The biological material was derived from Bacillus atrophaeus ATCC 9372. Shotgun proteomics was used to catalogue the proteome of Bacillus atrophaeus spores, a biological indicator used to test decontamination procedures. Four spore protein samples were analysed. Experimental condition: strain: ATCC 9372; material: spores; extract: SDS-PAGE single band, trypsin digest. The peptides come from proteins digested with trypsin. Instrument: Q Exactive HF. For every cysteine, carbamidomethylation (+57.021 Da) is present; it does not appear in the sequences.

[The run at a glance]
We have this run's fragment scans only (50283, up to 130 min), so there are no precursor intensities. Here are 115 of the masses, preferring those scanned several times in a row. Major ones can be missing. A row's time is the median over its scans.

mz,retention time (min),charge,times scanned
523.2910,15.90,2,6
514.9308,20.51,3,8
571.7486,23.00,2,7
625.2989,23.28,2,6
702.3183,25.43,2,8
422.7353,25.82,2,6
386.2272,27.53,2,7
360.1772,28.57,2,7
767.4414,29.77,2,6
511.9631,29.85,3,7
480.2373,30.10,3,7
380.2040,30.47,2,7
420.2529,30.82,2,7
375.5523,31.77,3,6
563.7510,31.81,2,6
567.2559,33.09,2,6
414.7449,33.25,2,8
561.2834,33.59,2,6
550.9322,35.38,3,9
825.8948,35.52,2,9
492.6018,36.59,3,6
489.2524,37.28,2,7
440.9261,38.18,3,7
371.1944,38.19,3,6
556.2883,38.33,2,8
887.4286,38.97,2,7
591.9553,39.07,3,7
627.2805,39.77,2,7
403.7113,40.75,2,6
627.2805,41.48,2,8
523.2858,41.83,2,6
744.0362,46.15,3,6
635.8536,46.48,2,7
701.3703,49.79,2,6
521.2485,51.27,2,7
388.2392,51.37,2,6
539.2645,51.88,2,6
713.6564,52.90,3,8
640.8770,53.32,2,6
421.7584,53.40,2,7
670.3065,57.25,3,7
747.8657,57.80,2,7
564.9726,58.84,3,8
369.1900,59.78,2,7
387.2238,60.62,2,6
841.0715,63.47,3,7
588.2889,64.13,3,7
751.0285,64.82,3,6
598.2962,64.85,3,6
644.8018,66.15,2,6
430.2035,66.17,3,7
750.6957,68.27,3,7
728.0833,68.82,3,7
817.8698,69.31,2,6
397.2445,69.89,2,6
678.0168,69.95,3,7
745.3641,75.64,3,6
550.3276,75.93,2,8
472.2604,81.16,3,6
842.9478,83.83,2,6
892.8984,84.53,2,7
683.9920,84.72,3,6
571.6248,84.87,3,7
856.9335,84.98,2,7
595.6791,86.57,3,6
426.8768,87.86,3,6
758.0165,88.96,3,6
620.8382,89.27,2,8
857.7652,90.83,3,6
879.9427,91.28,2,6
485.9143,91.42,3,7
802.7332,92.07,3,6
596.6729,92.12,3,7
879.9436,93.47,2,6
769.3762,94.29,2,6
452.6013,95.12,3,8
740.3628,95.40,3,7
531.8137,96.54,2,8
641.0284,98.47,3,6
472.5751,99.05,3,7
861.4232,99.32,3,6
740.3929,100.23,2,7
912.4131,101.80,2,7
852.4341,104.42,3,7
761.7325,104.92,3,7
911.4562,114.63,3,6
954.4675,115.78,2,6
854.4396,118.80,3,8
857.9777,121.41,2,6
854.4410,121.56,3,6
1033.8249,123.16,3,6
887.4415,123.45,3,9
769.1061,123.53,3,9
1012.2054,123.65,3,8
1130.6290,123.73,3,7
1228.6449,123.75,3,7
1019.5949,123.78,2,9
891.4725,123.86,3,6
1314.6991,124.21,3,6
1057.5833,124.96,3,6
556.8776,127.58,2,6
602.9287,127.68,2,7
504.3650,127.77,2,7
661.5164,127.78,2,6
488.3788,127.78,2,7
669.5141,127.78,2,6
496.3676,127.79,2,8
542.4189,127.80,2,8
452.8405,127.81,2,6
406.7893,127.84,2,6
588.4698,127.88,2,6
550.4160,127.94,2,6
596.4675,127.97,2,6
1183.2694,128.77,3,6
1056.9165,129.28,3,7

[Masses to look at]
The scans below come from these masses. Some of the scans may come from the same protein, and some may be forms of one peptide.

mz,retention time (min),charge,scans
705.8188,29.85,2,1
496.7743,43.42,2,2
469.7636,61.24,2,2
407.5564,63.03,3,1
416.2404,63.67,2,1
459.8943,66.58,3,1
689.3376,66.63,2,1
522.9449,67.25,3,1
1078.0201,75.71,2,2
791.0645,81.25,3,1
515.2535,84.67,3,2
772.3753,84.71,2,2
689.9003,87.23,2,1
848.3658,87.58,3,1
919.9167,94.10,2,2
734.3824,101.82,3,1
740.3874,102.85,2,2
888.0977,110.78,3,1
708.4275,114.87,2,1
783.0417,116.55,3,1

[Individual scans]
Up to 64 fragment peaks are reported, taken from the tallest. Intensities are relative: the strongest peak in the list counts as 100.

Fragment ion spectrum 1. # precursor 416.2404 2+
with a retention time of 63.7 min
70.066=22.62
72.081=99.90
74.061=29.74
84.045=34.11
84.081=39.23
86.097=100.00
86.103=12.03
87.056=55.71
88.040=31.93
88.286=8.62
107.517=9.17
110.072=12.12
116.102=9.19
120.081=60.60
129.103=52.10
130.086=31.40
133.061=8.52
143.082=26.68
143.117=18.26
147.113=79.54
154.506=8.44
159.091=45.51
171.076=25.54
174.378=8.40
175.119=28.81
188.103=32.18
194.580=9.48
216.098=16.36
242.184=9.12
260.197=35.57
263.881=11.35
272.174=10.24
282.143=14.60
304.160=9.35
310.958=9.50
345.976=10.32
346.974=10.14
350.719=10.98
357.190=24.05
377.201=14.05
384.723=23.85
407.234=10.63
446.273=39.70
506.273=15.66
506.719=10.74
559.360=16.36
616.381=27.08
Explained peaks: y1 +K at 147.113, y2 +L at 260.197, y3 +W at 446.273, y4 +I at 559.360, y5 +G at 616.381, b2 +NT at 216.098, y1-H2O at 129.103, y1-NH3 at 130.086, y2-H2O at 242.184, a1 at 87.056, a2 at 188.103, precursor-H2O(2+) at 407.234, int. GIW at 357.190, immonium T at 74.061, immonium K-NH3 at 84.081, immonium L/I at 86.097, immonium W at 159.091
ID: NTGIWLK (confidence 0.99)

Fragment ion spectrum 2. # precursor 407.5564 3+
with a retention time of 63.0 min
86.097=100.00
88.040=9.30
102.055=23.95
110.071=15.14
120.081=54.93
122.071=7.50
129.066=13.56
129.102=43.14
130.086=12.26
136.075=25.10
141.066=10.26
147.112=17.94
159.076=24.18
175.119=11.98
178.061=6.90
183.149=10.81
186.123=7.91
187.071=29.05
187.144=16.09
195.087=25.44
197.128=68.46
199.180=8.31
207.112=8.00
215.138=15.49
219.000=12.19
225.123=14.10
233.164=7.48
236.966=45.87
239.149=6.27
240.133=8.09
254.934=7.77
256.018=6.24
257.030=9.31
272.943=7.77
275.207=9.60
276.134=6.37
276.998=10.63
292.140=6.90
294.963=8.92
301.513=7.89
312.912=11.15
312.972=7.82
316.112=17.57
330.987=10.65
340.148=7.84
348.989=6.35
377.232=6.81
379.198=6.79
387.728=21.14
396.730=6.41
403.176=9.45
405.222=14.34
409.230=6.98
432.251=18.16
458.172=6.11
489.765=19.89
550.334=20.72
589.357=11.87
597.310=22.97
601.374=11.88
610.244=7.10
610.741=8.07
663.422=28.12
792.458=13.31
Explained peaks: y1 +K at 147.112, y2 +K at 275.207, y4 +FQ at 550.334, y5 +L at 663.422, y6 +E at 792.458, y6(2+) at 396.730, y7(2+) +A at 432.251, y8(2+) +D at 489.765, y1-H2O at 129.102, y1-NH3 at 130.086, y6-H2O(2+) at 387.728, b2-H2O at 225.123, b3-H2O at 340.148, a1 at 102.055, a2 at 215.138, int. DAE at 316.112, immonium L/I at 86.097, immonium D at 88.040, immonium F at 120.081
ID: ELDAELFQKK (confidence 0.99)

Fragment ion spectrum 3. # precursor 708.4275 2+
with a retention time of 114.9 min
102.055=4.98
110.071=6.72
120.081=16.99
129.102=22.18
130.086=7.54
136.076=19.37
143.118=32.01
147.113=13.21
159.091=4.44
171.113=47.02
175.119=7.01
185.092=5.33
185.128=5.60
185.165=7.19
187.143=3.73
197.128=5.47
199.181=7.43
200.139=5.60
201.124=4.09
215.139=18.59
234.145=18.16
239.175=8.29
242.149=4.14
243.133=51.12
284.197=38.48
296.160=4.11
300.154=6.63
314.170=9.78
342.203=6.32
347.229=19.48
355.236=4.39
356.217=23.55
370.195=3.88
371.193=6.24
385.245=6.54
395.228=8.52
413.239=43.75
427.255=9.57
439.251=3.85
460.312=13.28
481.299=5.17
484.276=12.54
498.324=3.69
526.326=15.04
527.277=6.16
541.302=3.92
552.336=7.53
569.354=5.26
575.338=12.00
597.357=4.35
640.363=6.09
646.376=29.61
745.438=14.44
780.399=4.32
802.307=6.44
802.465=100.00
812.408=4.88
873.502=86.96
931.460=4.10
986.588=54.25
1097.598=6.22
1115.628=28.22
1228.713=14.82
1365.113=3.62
Explained peaks: y1 +K at 147.113, y5 at 646.376, y6 +V at 745.438, y1-H2O at 129.102, y1-NH3 at 130.086, b5-NH3 at 541.302, immonium E at 102.055
ID: KQTTVIVELKEK (confidence 0.65)

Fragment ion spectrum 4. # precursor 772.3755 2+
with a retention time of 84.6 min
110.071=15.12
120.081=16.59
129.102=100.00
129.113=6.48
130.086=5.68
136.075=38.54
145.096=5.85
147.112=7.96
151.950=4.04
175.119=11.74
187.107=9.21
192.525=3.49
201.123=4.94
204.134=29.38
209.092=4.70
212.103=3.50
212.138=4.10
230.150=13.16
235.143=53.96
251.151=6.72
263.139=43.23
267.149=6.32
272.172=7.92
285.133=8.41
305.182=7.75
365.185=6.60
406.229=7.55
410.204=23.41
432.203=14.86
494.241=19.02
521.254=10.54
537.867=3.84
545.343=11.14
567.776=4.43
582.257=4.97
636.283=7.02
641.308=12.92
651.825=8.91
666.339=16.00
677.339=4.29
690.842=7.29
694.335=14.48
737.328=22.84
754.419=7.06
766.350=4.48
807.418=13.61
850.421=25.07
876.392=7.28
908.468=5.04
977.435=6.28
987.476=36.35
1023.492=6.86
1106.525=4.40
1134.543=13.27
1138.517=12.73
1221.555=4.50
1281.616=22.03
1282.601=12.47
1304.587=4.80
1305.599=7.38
Explained peaks: y2 +KG at 204.134, y3 +T at 305.182, y4 +T at 406.229, y5 +D at 521.254, y6 +D at 636.283, y7 +T at 737.328, y8 +I at 850.421, y9 +H at 987.476, y9(2+) at 494.241, y10 +F at 1134.543, y10(2+) at 567.776, y11 +F at 1281.616, y11(2+) at 641.308, y12(2+) +V at 690.842, b2 +YV at 263.139, b3 +F at 410.204, b5 +FH at 694.335, b6 +I at 807.418, b7 +T at 908.468, b8 +D at 1023.492, b9 +D at 1138.517, y2-NH3 at 187.107, b10-H2O at 1221.555, a2 at 235.143, a5 at 666.339, int. TK-H2O at 212.138, int. TK at 230.150, int. HI at 251.151, int. FH at 285.133, int. FFH at 432.203, immonium H at 110.071, immonium F at 120.081, immonium Y at 136.075
ID: YVFFHITDDTTKG (confidence 0.99)

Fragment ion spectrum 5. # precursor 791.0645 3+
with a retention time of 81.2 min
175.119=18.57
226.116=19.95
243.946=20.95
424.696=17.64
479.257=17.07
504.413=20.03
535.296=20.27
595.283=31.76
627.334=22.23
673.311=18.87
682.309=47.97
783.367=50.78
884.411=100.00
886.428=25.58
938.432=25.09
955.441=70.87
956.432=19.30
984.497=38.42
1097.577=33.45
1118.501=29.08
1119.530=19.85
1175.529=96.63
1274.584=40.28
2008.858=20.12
Explained peaks: y1 +R at 175.119, y5 at 595.283, y6 +S at 682.309, y7 +T at 783.367, y8 +T at 884.411, y9 +A at 955.441, y10 +Y at 1118.501, y11 +G at 1175.529, y12 +V at 1274.584, b6 at 673.311, b9 +TPI at 984.497, b10 +I at 1097.577, b12(2+) +VG at 627.334, y9-NH3 at 938.432, b2-H2O at 226.116
ID: DKEDKGTPIIVGYATTSGFSER (confidence 0.99)

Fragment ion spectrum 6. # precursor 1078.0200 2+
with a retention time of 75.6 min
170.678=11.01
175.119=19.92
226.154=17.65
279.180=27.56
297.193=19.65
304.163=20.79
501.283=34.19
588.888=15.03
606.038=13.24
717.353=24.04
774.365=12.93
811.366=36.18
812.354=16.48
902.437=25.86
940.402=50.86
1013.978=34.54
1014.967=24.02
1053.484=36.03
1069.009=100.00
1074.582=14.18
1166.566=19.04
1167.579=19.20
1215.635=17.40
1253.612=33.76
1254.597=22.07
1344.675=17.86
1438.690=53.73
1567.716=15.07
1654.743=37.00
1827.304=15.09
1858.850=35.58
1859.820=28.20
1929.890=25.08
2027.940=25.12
Explained peaks: y1 +R at 175.119, y2 +E at 304.163, y6 at 811.366, y7 +E at 940.402, y8 +I at 1053.484, y9 +I at 1166.566, y10 +S at 1253.612, y12 +GQ at 1438.690, y13 +E at 1567.716, y14 +S at 1654.743, y16 +GF at 1858.850, y17 +A at 1929.890, y18(2+) +P at 1013.978, b2 +KP at 226.154, b3 +A at 297.193, b5 +GF at 501.283, b7 +SE at 717.353, b8 +G at 774.365, b9 +Q at 902.437, b12 +SII at 1215.635, b13 +E at 1344.675, b3-H2O at 279.180, precursor-H2O(2+) at 1069.009, y9 iso1 at 1167.579
ID: KPAGFSEGQSIIEYTNEER (confidence 0.99)

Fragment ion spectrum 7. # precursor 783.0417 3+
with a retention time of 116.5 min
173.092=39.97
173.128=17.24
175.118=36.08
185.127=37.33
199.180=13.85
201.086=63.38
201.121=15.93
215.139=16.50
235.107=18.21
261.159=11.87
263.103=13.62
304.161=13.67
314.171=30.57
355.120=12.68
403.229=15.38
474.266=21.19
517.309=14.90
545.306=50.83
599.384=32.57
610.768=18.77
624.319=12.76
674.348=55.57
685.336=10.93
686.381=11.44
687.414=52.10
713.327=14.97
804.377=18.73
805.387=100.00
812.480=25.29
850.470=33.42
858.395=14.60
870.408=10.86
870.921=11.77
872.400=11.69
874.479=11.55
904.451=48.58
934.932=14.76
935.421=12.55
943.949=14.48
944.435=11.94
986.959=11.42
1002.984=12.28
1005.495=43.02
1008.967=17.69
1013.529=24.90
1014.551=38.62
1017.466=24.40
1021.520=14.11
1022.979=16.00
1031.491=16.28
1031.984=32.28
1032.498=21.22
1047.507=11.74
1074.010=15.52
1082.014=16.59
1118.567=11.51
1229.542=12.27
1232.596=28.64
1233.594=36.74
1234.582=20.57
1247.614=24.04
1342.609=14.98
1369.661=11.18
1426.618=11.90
Explained peaks: y1 +R at 175.118, y2 +E at 304.161, y3 +V at 403.229, y4 +A at 474.266, y5 +A at 545.306, y6 +E at 674.348, y7 +M at 805.387, y8 +V at 904.451, y9 +T at 1005.495, y10 +L at 1118.567, y12(2+) +HN at 685.336, y16(2+) at 943.949, y17(2+) +F at 1017.466, y18(2+) +I at 1074.010, b2 +AE at 201.086, b3 +I at 314.171, b10 at 1229.542, b11 +L at 1342.609, y15-H2O(2+) at 870.408, y15-NH3(2+) at 870.921, y16-H2O(2+) at 934.932, y16-NH3(2+) at 935.421, y17-NH3(2+) at 1008.967, b12-NH3 at 1426.618, b12-H2O(2+) at 713.327, a2 at 173.092, int. TV-CO at 173.128, int. TV at 201.121, int. LT at 215.139, int. IF at 261.159
ID: AEIFEQMEHNLTVMEAAVER (confidence 0.99)

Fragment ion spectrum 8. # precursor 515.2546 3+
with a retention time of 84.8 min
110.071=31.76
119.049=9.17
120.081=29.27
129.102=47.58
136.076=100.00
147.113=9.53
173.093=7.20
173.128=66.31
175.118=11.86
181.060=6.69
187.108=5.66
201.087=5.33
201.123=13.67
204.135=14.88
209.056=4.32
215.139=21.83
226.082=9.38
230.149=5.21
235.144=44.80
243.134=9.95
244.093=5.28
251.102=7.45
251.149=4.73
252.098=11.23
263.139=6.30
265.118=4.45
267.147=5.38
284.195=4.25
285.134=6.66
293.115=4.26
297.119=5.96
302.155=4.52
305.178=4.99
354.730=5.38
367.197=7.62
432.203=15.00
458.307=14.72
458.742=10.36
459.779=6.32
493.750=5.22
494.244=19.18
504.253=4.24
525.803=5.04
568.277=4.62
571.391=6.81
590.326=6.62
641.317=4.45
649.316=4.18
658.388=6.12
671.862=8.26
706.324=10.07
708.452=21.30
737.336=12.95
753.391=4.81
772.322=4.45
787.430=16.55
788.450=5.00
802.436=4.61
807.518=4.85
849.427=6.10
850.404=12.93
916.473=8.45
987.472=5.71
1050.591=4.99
Same neutral mass as scan 4, at another charge and at about the same time. Recurring here: scan 4's b2, y2, y3, y7, y8, y9, y9(2+) and y11(2+).
Explained peaks: y2 +KG at 204.135, y3 +T at 305.178, y7 at 737.336, y8 +I at 850.404, y9 +H at 987.472, y9(2+) at 494.244, y11(2+) +FF at 641.317, b2 +YV at 263.139, y2-NH3 at 187.108, a2 at 235.144, int. FFH at 432.203, immonium H at 110.071, immonium F at 120.081, immonium Y at 136.076
ID: YVFFHITDDTTKG (confidence 0.99)
Likely co-fragmented peptide: SLYEDQVHIGIIR (3+), giving y1 at 175.118, b2 at 201.123, y4 at 458.307, y5 at 571.391, y6 at 708.452, y7 at 807.518

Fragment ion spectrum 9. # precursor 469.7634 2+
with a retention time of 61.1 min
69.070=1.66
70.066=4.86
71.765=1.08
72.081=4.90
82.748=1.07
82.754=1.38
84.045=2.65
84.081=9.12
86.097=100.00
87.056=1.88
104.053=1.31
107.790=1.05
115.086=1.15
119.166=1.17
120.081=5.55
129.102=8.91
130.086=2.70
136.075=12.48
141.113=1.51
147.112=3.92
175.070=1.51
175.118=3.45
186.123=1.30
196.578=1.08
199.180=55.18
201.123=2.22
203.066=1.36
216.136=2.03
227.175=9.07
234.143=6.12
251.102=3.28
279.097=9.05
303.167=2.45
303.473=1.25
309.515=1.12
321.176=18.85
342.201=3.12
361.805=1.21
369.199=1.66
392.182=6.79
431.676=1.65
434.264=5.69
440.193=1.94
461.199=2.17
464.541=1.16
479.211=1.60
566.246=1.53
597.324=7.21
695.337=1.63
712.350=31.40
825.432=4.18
Explained peaks: y1 +K at 147.112, y2 +S at 234.143, y3 +S at 321.176, y4 +I at 434.264, y5 +Y at 597.324, y6 +D at 712.350, y7 +I at 825.432, b2 +LI at 227.175, b3 +D at 342.201, y1-H2O at 129.102, y1-NH3 at 130.086, y2-H2O at 216.136, y3-H2O at 303.167, a2 at 199.180, int. SS at 175.070, int. IS at 201.123, int. DY-CO at 251.102, int. DY at 279.097, int. IDY at 392.182, int. DYIS at 479.211, immonium K-NH3 at 84.081, immonium L/I at 86.097, immonium Y at 136.075
ID: LIDYISSK (confidence 0.99)

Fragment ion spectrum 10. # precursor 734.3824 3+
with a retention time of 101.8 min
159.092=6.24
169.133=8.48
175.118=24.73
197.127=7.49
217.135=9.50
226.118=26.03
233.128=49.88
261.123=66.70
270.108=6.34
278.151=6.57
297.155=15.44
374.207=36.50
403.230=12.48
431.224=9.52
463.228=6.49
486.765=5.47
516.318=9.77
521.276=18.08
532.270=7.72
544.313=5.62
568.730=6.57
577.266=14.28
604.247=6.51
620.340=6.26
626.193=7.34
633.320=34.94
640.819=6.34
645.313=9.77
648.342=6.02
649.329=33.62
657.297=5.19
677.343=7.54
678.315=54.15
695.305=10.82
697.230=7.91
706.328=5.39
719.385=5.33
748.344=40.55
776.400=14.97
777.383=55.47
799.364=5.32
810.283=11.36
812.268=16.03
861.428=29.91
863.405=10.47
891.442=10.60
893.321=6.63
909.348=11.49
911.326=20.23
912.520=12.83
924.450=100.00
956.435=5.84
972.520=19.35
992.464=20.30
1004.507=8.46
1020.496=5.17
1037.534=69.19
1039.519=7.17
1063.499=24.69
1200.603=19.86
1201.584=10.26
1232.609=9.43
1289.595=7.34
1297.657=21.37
Explained peaks: y1 +R at 175.118, y11 at 1289.595, y11(2+) at 645.313, b8 at 912.520, y9-H2O(2+) at 521.276, a2 at 217.135
ID: MINVLIVEDDPM(+15.99)VGELNKR (confidence 0.60)
Likely co-fragmented peptide: GIPYLFVTNNSSR (2+), giving y4 at 463.228, b5 at 544.313, y5 at 577.266, y6 at 678.315, y7 at 777.383, y8 at 924.450, y9 at 1037.534, y10 at 1200.603, y11 at 1297.657

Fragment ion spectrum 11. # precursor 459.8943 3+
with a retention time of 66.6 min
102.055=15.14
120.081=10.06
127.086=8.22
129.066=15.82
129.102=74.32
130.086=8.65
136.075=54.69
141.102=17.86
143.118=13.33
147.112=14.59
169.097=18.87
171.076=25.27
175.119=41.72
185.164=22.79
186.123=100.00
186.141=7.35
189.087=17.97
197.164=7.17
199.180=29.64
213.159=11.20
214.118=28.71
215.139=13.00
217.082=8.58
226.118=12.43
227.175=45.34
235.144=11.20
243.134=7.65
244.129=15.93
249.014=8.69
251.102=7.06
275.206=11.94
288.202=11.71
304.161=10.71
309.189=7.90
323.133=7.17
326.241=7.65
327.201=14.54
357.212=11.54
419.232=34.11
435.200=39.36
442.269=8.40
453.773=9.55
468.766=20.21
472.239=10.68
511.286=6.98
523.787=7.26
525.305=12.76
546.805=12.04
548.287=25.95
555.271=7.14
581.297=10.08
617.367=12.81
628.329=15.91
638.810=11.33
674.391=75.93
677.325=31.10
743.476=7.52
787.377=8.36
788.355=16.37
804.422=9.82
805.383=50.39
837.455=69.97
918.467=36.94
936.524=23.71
Explained peaks: y1 +R at 175.119, y2 +E at 304.161, y3 +M at 435.200, y4 +L at 548.287, y5 +E at 677.325, y6 +Q at 805.383, y7 +I at 918.467, y8(2+) +K at 523.787, y9(2+) +D at 581.297, y10(2+) +D at 638.810, b2 +TD at 217.082, b8(2+) at 472.239, y6-H2O at 787.377, y6-NH3 at 788.355, b5-H2O at 555.271, a2 at 189.087, int. DKI at 357.212, immonium E at 102.055
ID: TDDKIQELMER (confidence 0.99)
Likely co-fragmented peptide: NVLLVYGGGSIKR (3+), giving b2 at 214.118, b3 at 327.201, y6 at 617.367, y7 at 674.391, y8 at 837.455, y9 at 936.524

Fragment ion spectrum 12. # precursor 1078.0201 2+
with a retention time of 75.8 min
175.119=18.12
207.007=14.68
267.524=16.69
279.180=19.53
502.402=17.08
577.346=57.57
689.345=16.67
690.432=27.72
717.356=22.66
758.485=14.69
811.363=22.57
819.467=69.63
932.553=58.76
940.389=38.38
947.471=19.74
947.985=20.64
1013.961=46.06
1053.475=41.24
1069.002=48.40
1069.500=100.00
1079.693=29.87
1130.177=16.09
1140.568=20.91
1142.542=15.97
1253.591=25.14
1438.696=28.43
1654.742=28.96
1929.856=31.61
The same precursor as scan 6 and at about the same time. Recurring here: that scan's y6, y7, y8, y10, y12, y14, y17 and y18(2+).
Explained peaks: y1 +R at 175.119, y6 at 811.363, y7 +E at 940.389, y8 +I at 1053.475, y10 +SI at 1253.591, y12 +GQ at 1438.696, y14 +SE at 1654.742, y17 +AGF at 1929.856, y18(2+) +P at 1013.961, b7 at 717.356, b3-H2O at 279.180, precursor-H2O(2+) at 1069.002, precursor-NH3(2+) at 1069.500
ID: KPAGFSEGQSIIEYTNEER (confidence 0.99)

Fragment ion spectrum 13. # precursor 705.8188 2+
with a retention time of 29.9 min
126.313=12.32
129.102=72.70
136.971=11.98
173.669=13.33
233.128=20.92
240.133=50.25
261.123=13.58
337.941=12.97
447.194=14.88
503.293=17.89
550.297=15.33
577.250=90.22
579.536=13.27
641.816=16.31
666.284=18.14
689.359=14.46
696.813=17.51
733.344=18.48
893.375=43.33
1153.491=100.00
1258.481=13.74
Explained peaks: y5 at 503.293, y7 +DD at 733.344, y8 +C at 893.375, y8(2+) at 447.194, y10 +PY at 1153.491, y10(2+) at 577.250, b2-H2O at 240.133, precursor-H2O(2+) at 696.813, int. PY-CO at 233.128, int. PY at 261.123
ID: EKPYCDDAVTGR (confidence 0.90)

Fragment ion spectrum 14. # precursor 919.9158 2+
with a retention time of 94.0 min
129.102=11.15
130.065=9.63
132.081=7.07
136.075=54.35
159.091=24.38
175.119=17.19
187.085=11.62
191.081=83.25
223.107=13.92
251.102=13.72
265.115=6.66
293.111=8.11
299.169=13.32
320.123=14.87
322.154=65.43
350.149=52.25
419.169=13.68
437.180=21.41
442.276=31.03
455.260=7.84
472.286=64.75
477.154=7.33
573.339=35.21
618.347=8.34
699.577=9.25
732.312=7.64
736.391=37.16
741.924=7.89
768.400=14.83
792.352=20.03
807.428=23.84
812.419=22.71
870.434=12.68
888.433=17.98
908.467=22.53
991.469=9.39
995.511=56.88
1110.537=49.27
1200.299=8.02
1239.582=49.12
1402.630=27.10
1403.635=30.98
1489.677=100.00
Explained peaks: y1 +R at 175.119, y4 +PSI at 472.286, y5 +T at 573.339, y6 +Y at 736.391, y7 +A at 807.428, y8 +T at 908.467, y9 +S at 995.511, y10 +D at 1110.537, y11 +E at 1239.582, y12 +Y at 1402.630, y13 +S at 1489.677, b2 +YW at 350.149, b3 +S at 437.180, y4-NH3 at 455.260, b3-H2O at 419.169, a2 at 322.154, int. SY-CO at 223.107, int. SY at 251.102, int. YT at 265.115, int. YE at 293.111, immonium Y at 136.075, immonium W at 159.091, y12 iso1 at 1403.635
ID: YWSYEDSTAYTPSIR (confidence 0.99)

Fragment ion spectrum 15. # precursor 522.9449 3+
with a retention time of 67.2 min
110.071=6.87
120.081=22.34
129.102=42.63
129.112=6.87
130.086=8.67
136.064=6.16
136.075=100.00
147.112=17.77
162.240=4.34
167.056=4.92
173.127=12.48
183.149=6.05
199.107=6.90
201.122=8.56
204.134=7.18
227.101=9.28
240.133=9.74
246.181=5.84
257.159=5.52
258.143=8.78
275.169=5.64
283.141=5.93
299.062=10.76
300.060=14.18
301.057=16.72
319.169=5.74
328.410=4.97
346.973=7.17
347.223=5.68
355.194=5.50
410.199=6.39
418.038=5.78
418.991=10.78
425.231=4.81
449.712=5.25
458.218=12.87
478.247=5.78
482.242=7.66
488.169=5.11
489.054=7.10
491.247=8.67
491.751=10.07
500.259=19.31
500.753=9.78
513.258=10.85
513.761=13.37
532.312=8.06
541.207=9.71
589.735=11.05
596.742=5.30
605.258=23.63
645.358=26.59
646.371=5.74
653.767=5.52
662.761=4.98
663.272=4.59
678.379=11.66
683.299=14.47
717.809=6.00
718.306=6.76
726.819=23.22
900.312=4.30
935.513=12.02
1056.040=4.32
Explained peaks: y1 +K at 147.112, y2 +V at 246.181, y3 +T at 347.223, y6 +SLM at 678.379, y9 +GSL at 935.513, y10(2+) +K at 532.312, y12(2+) +PE at 645.358, y1-H2O at 129.102, y1-NH3 at 130.086, int. GSL-H2O at 240.133, int. GSL at 258.143, int. PEK at 355.194, immonium Y at 136.075
ID: GGYPEKGSLSLMTVK (confidence 0.99)

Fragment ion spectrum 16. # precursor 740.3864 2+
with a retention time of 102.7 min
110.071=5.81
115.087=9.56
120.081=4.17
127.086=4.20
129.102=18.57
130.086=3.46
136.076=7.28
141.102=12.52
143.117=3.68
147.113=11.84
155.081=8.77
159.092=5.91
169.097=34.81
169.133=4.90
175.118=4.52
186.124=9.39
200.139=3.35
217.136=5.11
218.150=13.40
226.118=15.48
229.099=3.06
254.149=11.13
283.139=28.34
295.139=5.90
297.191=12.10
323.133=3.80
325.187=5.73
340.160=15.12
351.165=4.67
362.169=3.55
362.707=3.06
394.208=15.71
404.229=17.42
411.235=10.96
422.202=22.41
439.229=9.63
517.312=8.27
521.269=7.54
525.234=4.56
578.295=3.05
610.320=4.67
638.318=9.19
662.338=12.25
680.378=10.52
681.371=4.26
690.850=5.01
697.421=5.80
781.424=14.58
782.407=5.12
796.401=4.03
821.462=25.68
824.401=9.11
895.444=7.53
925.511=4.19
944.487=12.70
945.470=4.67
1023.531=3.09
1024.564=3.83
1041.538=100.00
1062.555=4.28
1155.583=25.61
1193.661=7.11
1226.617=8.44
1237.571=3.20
Explained peaks: y1 +K at 147.113, y2 +A at 218.150, y3 +W at 404.229, y4 +L at 517.312, y5 +Y at 680.378, y6 +T at 781.424, y7 +Y at 944.487, y8 +P at 1041.538, y8(2+) at 521.269, y9 +N at 1155.583, y9(2+) at 578.295, y10 +A at 1226.617, y11(2+) +P at 662.338, y12(2+) +G at 690.850, b3 +VGP at 254.149, b4 +A at 325.187, b5 +N at 439.229, y1-NH3 at 130.086, y2-H2O at 200.139, y8-H2O at 1023.531, b5-NH3 at 422.202, a2 at 129.102, a4 at 297.191, a5 at 411.235, int. GP-CO at 127.086, int. PA-CO at 141.102, int. GP at 155.081, int. PA at 169.097, int. GPA at 226.118, int. PAN at 283.139, int. GPAN at 340.160, int. PYT at 362.169, int. PYTY at 525.234, int. PYTYL at 638.318, int. PYTYLW at 824.401, immonium Y at 136.076, immonium W at 159.092
ID: VGPANPYTYLWAK (confidence 0.99)
Likely co-fragmented peptide: KNLIEVPMVGTTIPHEIIGR (3+), giving y1 at 175.118, b6 at 697.421, y7 at 821.462, b8 at 925.511, y11 at 1193.661

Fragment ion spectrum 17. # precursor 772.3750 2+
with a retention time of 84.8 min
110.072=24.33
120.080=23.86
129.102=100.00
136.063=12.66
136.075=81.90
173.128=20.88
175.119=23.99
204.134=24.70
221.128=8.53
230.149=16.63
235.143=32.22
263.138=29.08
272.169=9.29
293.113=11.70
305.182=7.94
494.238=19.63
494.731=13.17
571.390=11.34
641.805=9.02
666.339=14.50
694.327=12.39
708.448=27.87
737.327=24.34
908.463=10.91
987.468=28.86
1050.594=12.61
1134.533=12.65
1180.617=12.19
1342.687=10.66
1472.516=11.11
The same precursor as scan 4 and at about the same time. The peaks in common include that scan's b5, b7, y2, y3, y7, y9, y9(2+) and y10.
Explained peaks: y2 +KG at 204.134, y3 +T at 305.182, y7 at 737.327, y9 +HI at 987.468, y9(2+) at 494.238, y10 +F at 1134.533, b2 +YV at 263.138, b5 +FFH at 694.327, b7 +IT at 908.463, a2 at 235.143, a5 at 666.339, int. TK at 230.149, immonium H at 110.072, immonium F at 120.080, immonium Y at 136.075
ID: YVFFHITDDTTKG (confidence 0.99)

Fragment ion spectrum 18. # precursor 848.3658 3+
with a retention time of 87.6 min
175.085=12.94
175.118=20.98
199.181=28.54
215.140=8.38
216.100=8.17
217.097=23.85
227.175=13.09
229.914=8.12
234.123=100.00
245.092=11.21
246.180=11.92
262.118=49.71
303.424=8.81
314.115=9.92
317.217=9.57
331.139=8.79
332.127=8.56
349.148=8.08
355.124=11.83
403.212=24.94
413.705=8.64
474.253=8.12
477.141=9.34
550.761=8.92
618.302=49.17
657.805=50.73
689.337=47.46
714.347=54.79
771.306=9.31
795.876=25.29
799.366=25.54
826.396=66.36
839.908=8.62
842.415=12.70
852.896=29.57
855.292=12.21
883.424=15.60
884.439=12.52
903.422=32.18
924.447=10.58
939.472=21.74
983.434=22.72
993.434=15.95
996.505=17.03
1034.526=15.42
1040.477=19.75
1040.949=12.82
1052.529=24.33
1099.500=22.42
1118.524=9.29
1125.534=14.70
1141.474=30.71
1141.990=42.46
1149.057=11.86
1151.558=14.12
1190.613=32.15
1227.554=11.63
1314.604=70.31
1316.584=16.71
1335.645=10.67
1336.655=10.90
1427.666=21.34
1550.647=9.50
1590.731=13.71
Explained peaks: y1 +R at 175.118, y3 +PM at 403.212, y4 +A at 474.253, y6 +GS at 618.302, y7 +A at 689.337, y8 +H at 826.396, y8(2+) at 413.705, y9 +L at 939.472, y10 +C at 1099.500, y11 +Q at 1227.554, y12 +S at 1314.604, y12(2+) at 657.805, y13 +I at 1427.666, y13(2+) at 714.347, y14 +Y at 1590.731, y14(2+) at 795.876, y15(2+) +N at 852.896, y16(2+) +T at 903.422, y17(2+) +C at 983.434, y18(2+) +N at 1040.477, y20(2+) +SD at 1141.474, b2 +NF at 262.118, b3 +S at 349.148, b2-NH3 at 245.092, b3-H2O at 331.139, b3-NH3 at 332.127, a2 at 234.123, int. SDNC at 477.141
ID: NFSDNCTNYISQCLHAGSAPMR (confidence 0.99)
Likely co-fragmented peptide: RPNTDELGLEQVGVEMTDRGVVK (3+), giving y2 at 246.180, b8 at 883.424, b9 at 996.505, y9 at 1034.526, y11 at 1190.613

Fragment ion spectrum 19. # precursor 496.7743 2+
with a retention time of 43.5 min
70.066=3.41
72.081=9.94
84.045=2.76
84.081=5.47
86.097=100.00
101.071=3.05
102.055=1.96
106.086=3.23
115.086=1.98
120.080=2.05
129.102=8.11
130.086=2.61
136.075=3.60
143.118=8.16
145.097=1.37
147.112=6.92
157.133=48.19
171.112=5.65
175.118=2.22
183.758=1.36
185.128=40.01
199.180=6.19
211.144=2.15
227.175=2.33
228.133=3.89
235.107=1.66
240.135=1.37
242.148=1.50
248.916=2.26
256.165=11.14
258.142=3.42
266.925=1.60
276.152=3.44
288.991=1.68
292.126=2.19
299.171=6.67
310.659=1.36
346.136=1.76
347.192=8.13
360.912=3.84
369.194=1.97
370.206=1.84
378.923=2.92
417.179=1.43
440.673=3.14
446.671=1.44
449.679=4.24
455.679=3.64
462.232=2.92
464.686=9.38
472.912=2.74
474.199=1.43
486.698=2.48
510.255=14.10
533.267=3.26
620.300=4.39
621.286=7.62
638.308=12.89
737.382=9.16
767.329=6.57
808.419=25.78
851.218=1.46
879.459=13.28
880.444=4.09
Explained peaks: y1 +K at 147.112, y2 +E at 276.152, y3 +A at 347.192, y4 +Y at 510.255, y5 +Q at 638.308, y6 +V at 737.382, y6(2+) at 369.194, y7 +A at 808.419, y8 +A at 879.459, b2 +LA at 185.128, b3 +A at 256.165, y1-H2O at 129.102, y1-NH3 at 130.086, y2-H2O at 258.142, y5-H2O at 620.300, y5-NH3 at 621.286, y5-H2O(2+) at 310.659, a2 at 157.133, int. AV-CO at 143.118, int. AV at 171.112, int. VQ at 228.133, int. YA at 235.107, int. AAV at 242.148, int. QY at 292.126, int. AVQ at 299.171, int. AAVQ at 370.206, int. AVQY at 462.232, immonium V at 72.081, immonium E-H2O at 84.045, immonium K-NH3 at 84.081, immonium L/I at 86.097, immonium Q at 101.071, immonium E at 102.055, immonium Y at 136.075
ID: LAAVQYAEK (confidence 0.99)

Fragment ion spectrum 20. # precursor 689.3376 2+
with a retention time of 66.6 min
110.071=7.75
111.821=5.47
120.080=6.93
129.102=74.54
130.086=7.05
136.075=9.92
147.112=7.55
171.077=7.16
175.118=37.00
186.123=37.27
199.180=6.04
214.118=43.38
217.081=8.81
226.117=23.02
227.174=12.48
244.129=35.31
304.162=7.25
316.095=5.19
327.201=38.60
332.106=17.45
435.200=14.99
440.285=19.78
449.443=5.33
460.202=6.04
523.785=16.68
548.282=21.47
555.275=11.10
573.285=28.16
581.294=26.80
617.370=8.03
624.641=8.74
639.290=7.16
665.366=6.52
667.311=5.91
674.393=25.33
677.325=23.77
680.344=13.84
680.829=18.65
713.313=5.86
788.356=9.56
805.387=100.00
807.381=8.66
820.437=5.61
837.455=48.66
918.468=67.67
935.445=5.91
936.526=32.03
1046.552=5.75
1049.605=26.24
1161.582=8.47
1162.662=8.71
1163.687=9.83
The same neutral mass as scan 11, at another charge and at about the same time. Shared peaks include that scan's y2, y3, y4, y5, y6, y7, y8(2+) and y9(2+).
Explained peaks: y1 +R at 175.118, y2 +E at 304.162, y3 +M at 435.200, y4 +L at 548.282, y5 +E at 677.325, y6 +Q at 805.387, y7 +I at 918.468, y8 +K at 1046.552, y8(2+) at 523.785, y9 +D at 1161.582, y9(2+) at 581.294, b2 +TD at 217.081, b3 +D at 332.106, b4 +K at 460.202, b5 +I at 573.285, y6-NH3 at 788.356, b5-H2O at 555.275, int. DK at 244.129
ID: TDDKIQELMER (confidence 0.99)
Likely co-fragmented peptide: NVLLVYGGGSIKR (2+), giving b2 at 214.118, b3 at 327.201, b4 at 440.285, y6 at 617.370, y7 at 674.393, y8 at 837.455, y9 at 936.526, y10 at 1049.605

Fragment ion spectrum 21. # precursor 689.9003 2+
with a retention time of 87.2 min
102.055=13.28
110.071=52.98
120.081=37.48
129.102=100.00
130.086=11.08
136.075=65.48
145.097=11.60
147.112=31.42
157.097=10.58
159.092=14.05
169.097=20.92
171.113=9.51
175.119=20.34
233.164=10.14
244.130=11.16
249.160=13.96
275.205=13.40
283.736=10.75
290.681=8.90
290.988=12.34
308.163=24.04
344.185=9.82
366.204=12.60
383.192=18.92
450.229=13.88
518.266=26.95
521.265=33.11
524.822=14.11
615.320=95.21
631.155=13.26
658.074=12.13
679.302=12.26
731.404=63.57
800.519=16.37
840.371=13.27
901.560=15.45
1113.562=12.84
Explained peaks: y1 +K at 147.112, y2 +K at 275.205, y7 at 800.519, y8 +T at 901.560, y9(2+) +F at 524.822, b2 +GV at 157.097, b3 +S at 244.130, y1-NH3 at 130.086, a2 at 129.102, immonium E at 102.055, immonium F at 120.081
ID: GVSSFTGLELLKK (confidence 0.99)

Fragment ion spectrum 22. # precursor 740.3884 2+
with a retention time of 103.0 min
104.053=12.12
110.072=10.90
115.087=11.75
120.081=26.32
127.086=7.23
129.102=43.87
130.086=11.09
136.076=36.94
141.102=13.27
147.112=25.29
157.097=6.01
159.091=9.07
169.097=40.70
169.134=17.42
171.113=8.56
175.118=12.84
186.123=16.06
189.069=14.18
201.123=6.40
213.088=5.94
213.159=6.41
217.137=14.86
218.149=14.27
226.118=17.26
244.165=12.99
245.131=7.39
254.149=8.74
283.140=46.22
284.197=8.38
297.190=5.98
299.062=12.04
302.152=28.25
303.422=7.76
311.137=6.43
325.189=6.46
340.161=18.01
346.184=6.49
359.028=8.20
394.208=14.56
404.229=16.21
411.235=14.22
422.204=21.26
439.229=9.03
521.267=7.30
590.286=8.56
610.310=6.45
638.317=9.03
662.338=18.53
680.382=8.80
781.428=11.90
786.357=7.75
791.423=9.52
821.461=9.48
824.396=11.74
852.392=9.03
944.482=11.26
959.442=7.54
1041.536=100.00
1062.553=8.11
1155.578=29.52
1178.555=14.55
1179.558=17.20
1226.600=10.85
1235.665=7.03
The same precursor as scan 16 and at about the same time. Shared peaks include scan 16's y5, y6, y7, y8, y8(2+), y9, y10 and y11(2+).
Explained peaks: y1 +K at 147.112, y2 +A at 218.149, y3 +W at 404.229, y5 +YL at 680.382, y6 +T at 781.428, y7 +Y at 944.482, y8 +P at 1041.536, y8(2+) at 521.267, y9 +N at 1155.578, y10 +A at 1226.600, y11(2+) +P at 662.338, b2 +VG at 157.097, b3 +P at 254.149, b4 +A at 325.189, b5 +N at 439.229, y1-NH3 at 130.086, y2-NH3 at 201.123, b5-NH3 at 422.204, a2 at 129.102, a4 at 297.190, a5 at 411.235, int. PA-CO at 141.102, int. PA at 169.097, int. GPA at 226.118, int. PAN at 283.140, int. GPAN at 340.161, int. PYTYL at 638.317, int. PYTYLW at 824.396, immonium Y at 136.076, immonium W at 159.091
ID: VGPANPYTYLWAK (confidence 0.99)

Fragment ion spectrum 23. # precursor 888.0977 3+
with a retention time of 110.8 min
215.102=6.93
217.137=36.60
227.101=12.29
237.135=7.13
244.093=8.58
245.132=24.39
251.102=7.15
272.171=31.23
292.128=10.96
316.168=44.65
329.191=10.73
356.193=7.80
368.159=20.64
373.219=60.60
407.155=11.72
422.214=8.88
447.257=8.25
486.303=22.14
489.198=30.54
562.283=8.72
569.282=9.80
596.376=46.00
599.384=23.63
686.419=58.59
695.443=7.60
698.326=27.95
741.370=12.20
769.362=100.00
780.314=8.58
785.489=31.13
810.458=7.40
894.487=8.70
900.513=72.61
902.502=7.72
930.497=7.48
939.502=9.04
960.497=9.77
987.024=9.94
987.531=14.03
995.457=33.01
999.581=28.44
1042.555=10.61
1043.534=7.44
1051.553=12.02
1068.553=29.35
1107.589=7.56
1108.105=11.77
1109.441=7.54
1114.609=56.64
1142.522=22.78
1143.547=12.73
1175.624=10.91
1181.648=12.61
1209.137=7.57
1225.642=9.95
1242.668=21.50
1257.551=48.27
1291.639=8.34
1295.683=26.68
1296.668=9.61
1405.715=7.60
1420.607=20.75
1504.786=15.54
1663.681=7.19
Explained peaks: y2 +PR at 272.171, y3 +T at 373.219, y4 +I at 486.303, y5 +L at 599.384, y6 +S at 686.419, y7 +V at 785.489, y8 +D at 900.513, y9 +V at 999.581, y10 +D at 1114.609, y11 +Q at 1242.668, b2 +HV at 237.135, b4 +GQ at 422.214, b5 +F at 569.282, b6 +E at 698.326, b7 +A at 769.362, b9 +PE at 995.457, b10 +F at 1142.522, b11 +D at 1257.551, b12 +Y at 1420.607, y3-NH3 at 356.193, y11-NH3 at 1225.642, a7 at 741.370, int. DV at 215.102, int. PE at 227.101, int. QD at 244.093, int. YQ at 292.128, int. DYQ at 407.155, int. PEFD at 489.198, int. PEFDYQ at 780.314
ID: HVGQFEAPEFDYQDVDVSLITPR (confidence 0.99)
Likely co-fragmented peptide: MLAMLQNAGLITLDSKVEAVDATQK (3+), giving b2 at 245.132, b3 at 316.168, y4 at 447.257, y5 at 562.283, y9 at 960.497, b10 at 1043.534, y11 at 1175.624, y14 at 1504.786

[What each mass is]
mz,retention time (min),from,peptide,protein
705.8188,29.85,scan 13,EKPYCDDAVTGR,PLD phosphodiesterase domain-containing protein (A0ABM5M324)
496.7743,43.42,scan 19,LAAVQYAEK,YhbB (A0ABM5LU77)
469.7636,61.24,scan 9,LIDYISSK,endopeptidase La (A0ABM5LW87)
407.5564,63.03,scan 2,ELDAELFQKK,Two-component response regulator (A0ABN3ZC98)
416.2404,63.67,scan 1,NTGIWLK,PLD phosphodiesterase domain-containing protein (A0ABM5M324)
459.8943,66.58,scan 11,TDDKIQELMER,sdhA
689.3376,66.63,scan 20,TDDKIQELMER,sdhA
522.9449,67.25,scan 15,GGYPEKGSLSLMTVK,endopeptidase La (A0ABM5LW87)
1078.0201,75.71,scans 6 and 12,KPAGFSEGQSIIEYTNEER,YhbB (A0ABM5LU77)
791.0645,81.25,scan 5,DKEDKGTPIIVGYATTSGFSER,PLD phosphodiesterase domain-containing protein (A0ABM5M324)
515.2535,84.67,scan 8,YVFFHITDDTTKG,YhbB (A0ABM5LU77)
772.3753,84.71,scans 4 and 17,YVFFHITDDTTKG,YhbB (A0ABM5LU77)
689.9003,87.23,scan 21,GVSSFTGLELLKK,PLD phosphodiesterase domain-containing protein (A0ABM5M324)
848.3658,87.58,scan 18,NFSDNCTNYISQCLHAGSAPMR,YhbB (A0ABM5LU77)
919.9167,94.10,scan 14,YWSYEDSTAYTPSIR,YhbB (A0ABM5LU77)
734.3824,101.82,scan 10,MINVLIVEDDPM(+15.99)VGELNKR (uncertain),"Two-component response regulator (A0ABN3ZC98), if the peptide is right"
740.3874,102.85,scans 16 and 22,VGPANPYTYLWAK,endopeptidase La (A0ABM5LW87)
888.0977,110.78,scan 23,HVGQFEAPEFDYQDVDVSLITPR,sdhA
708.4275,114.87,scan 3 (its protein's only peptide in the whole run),KQTTVIVELKEK (uncertain),"Extracellular serine protease (A0ABM5M2D5), if the peptide is right (rests on one peptide)"
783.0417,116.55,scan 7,AEIFEQMEHNLTVMEAAVER,L-serine dehydratase (A0ABM5LW52)

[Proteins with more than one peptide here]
- Scans 1, 5, 13 and 21: 4 peptides of PLD phosphodiesterase domain-containing protein (BATR1942_18105, A0ABM5M324). These scans cover residues 67-79, 161-172, 232-238 and 288-309 of its 405 residues.
- Scans 4, 6, 8, 12, 14, 17, 18 and 19: 5 peptides of YhbB (BATR1942_02055, A0ABM5LU77). These scans cover residues 131-149, 161-169, 180-201 and 293-320 of its 320 residues.
- Scans 9, 15, 16 and 22: 3 peptides of endopeptidase La (BATR1942_05310, A0ABM5LW87). These scans cover residues 48-75 and 167-174 of its 343 residues.
- Scans 11, 20 and 23: 2 peptides of succinate dehydrogenase (sdhA, A0ABM5M012). These scans cover residues 475-485 and 553-575 of its 586 residues.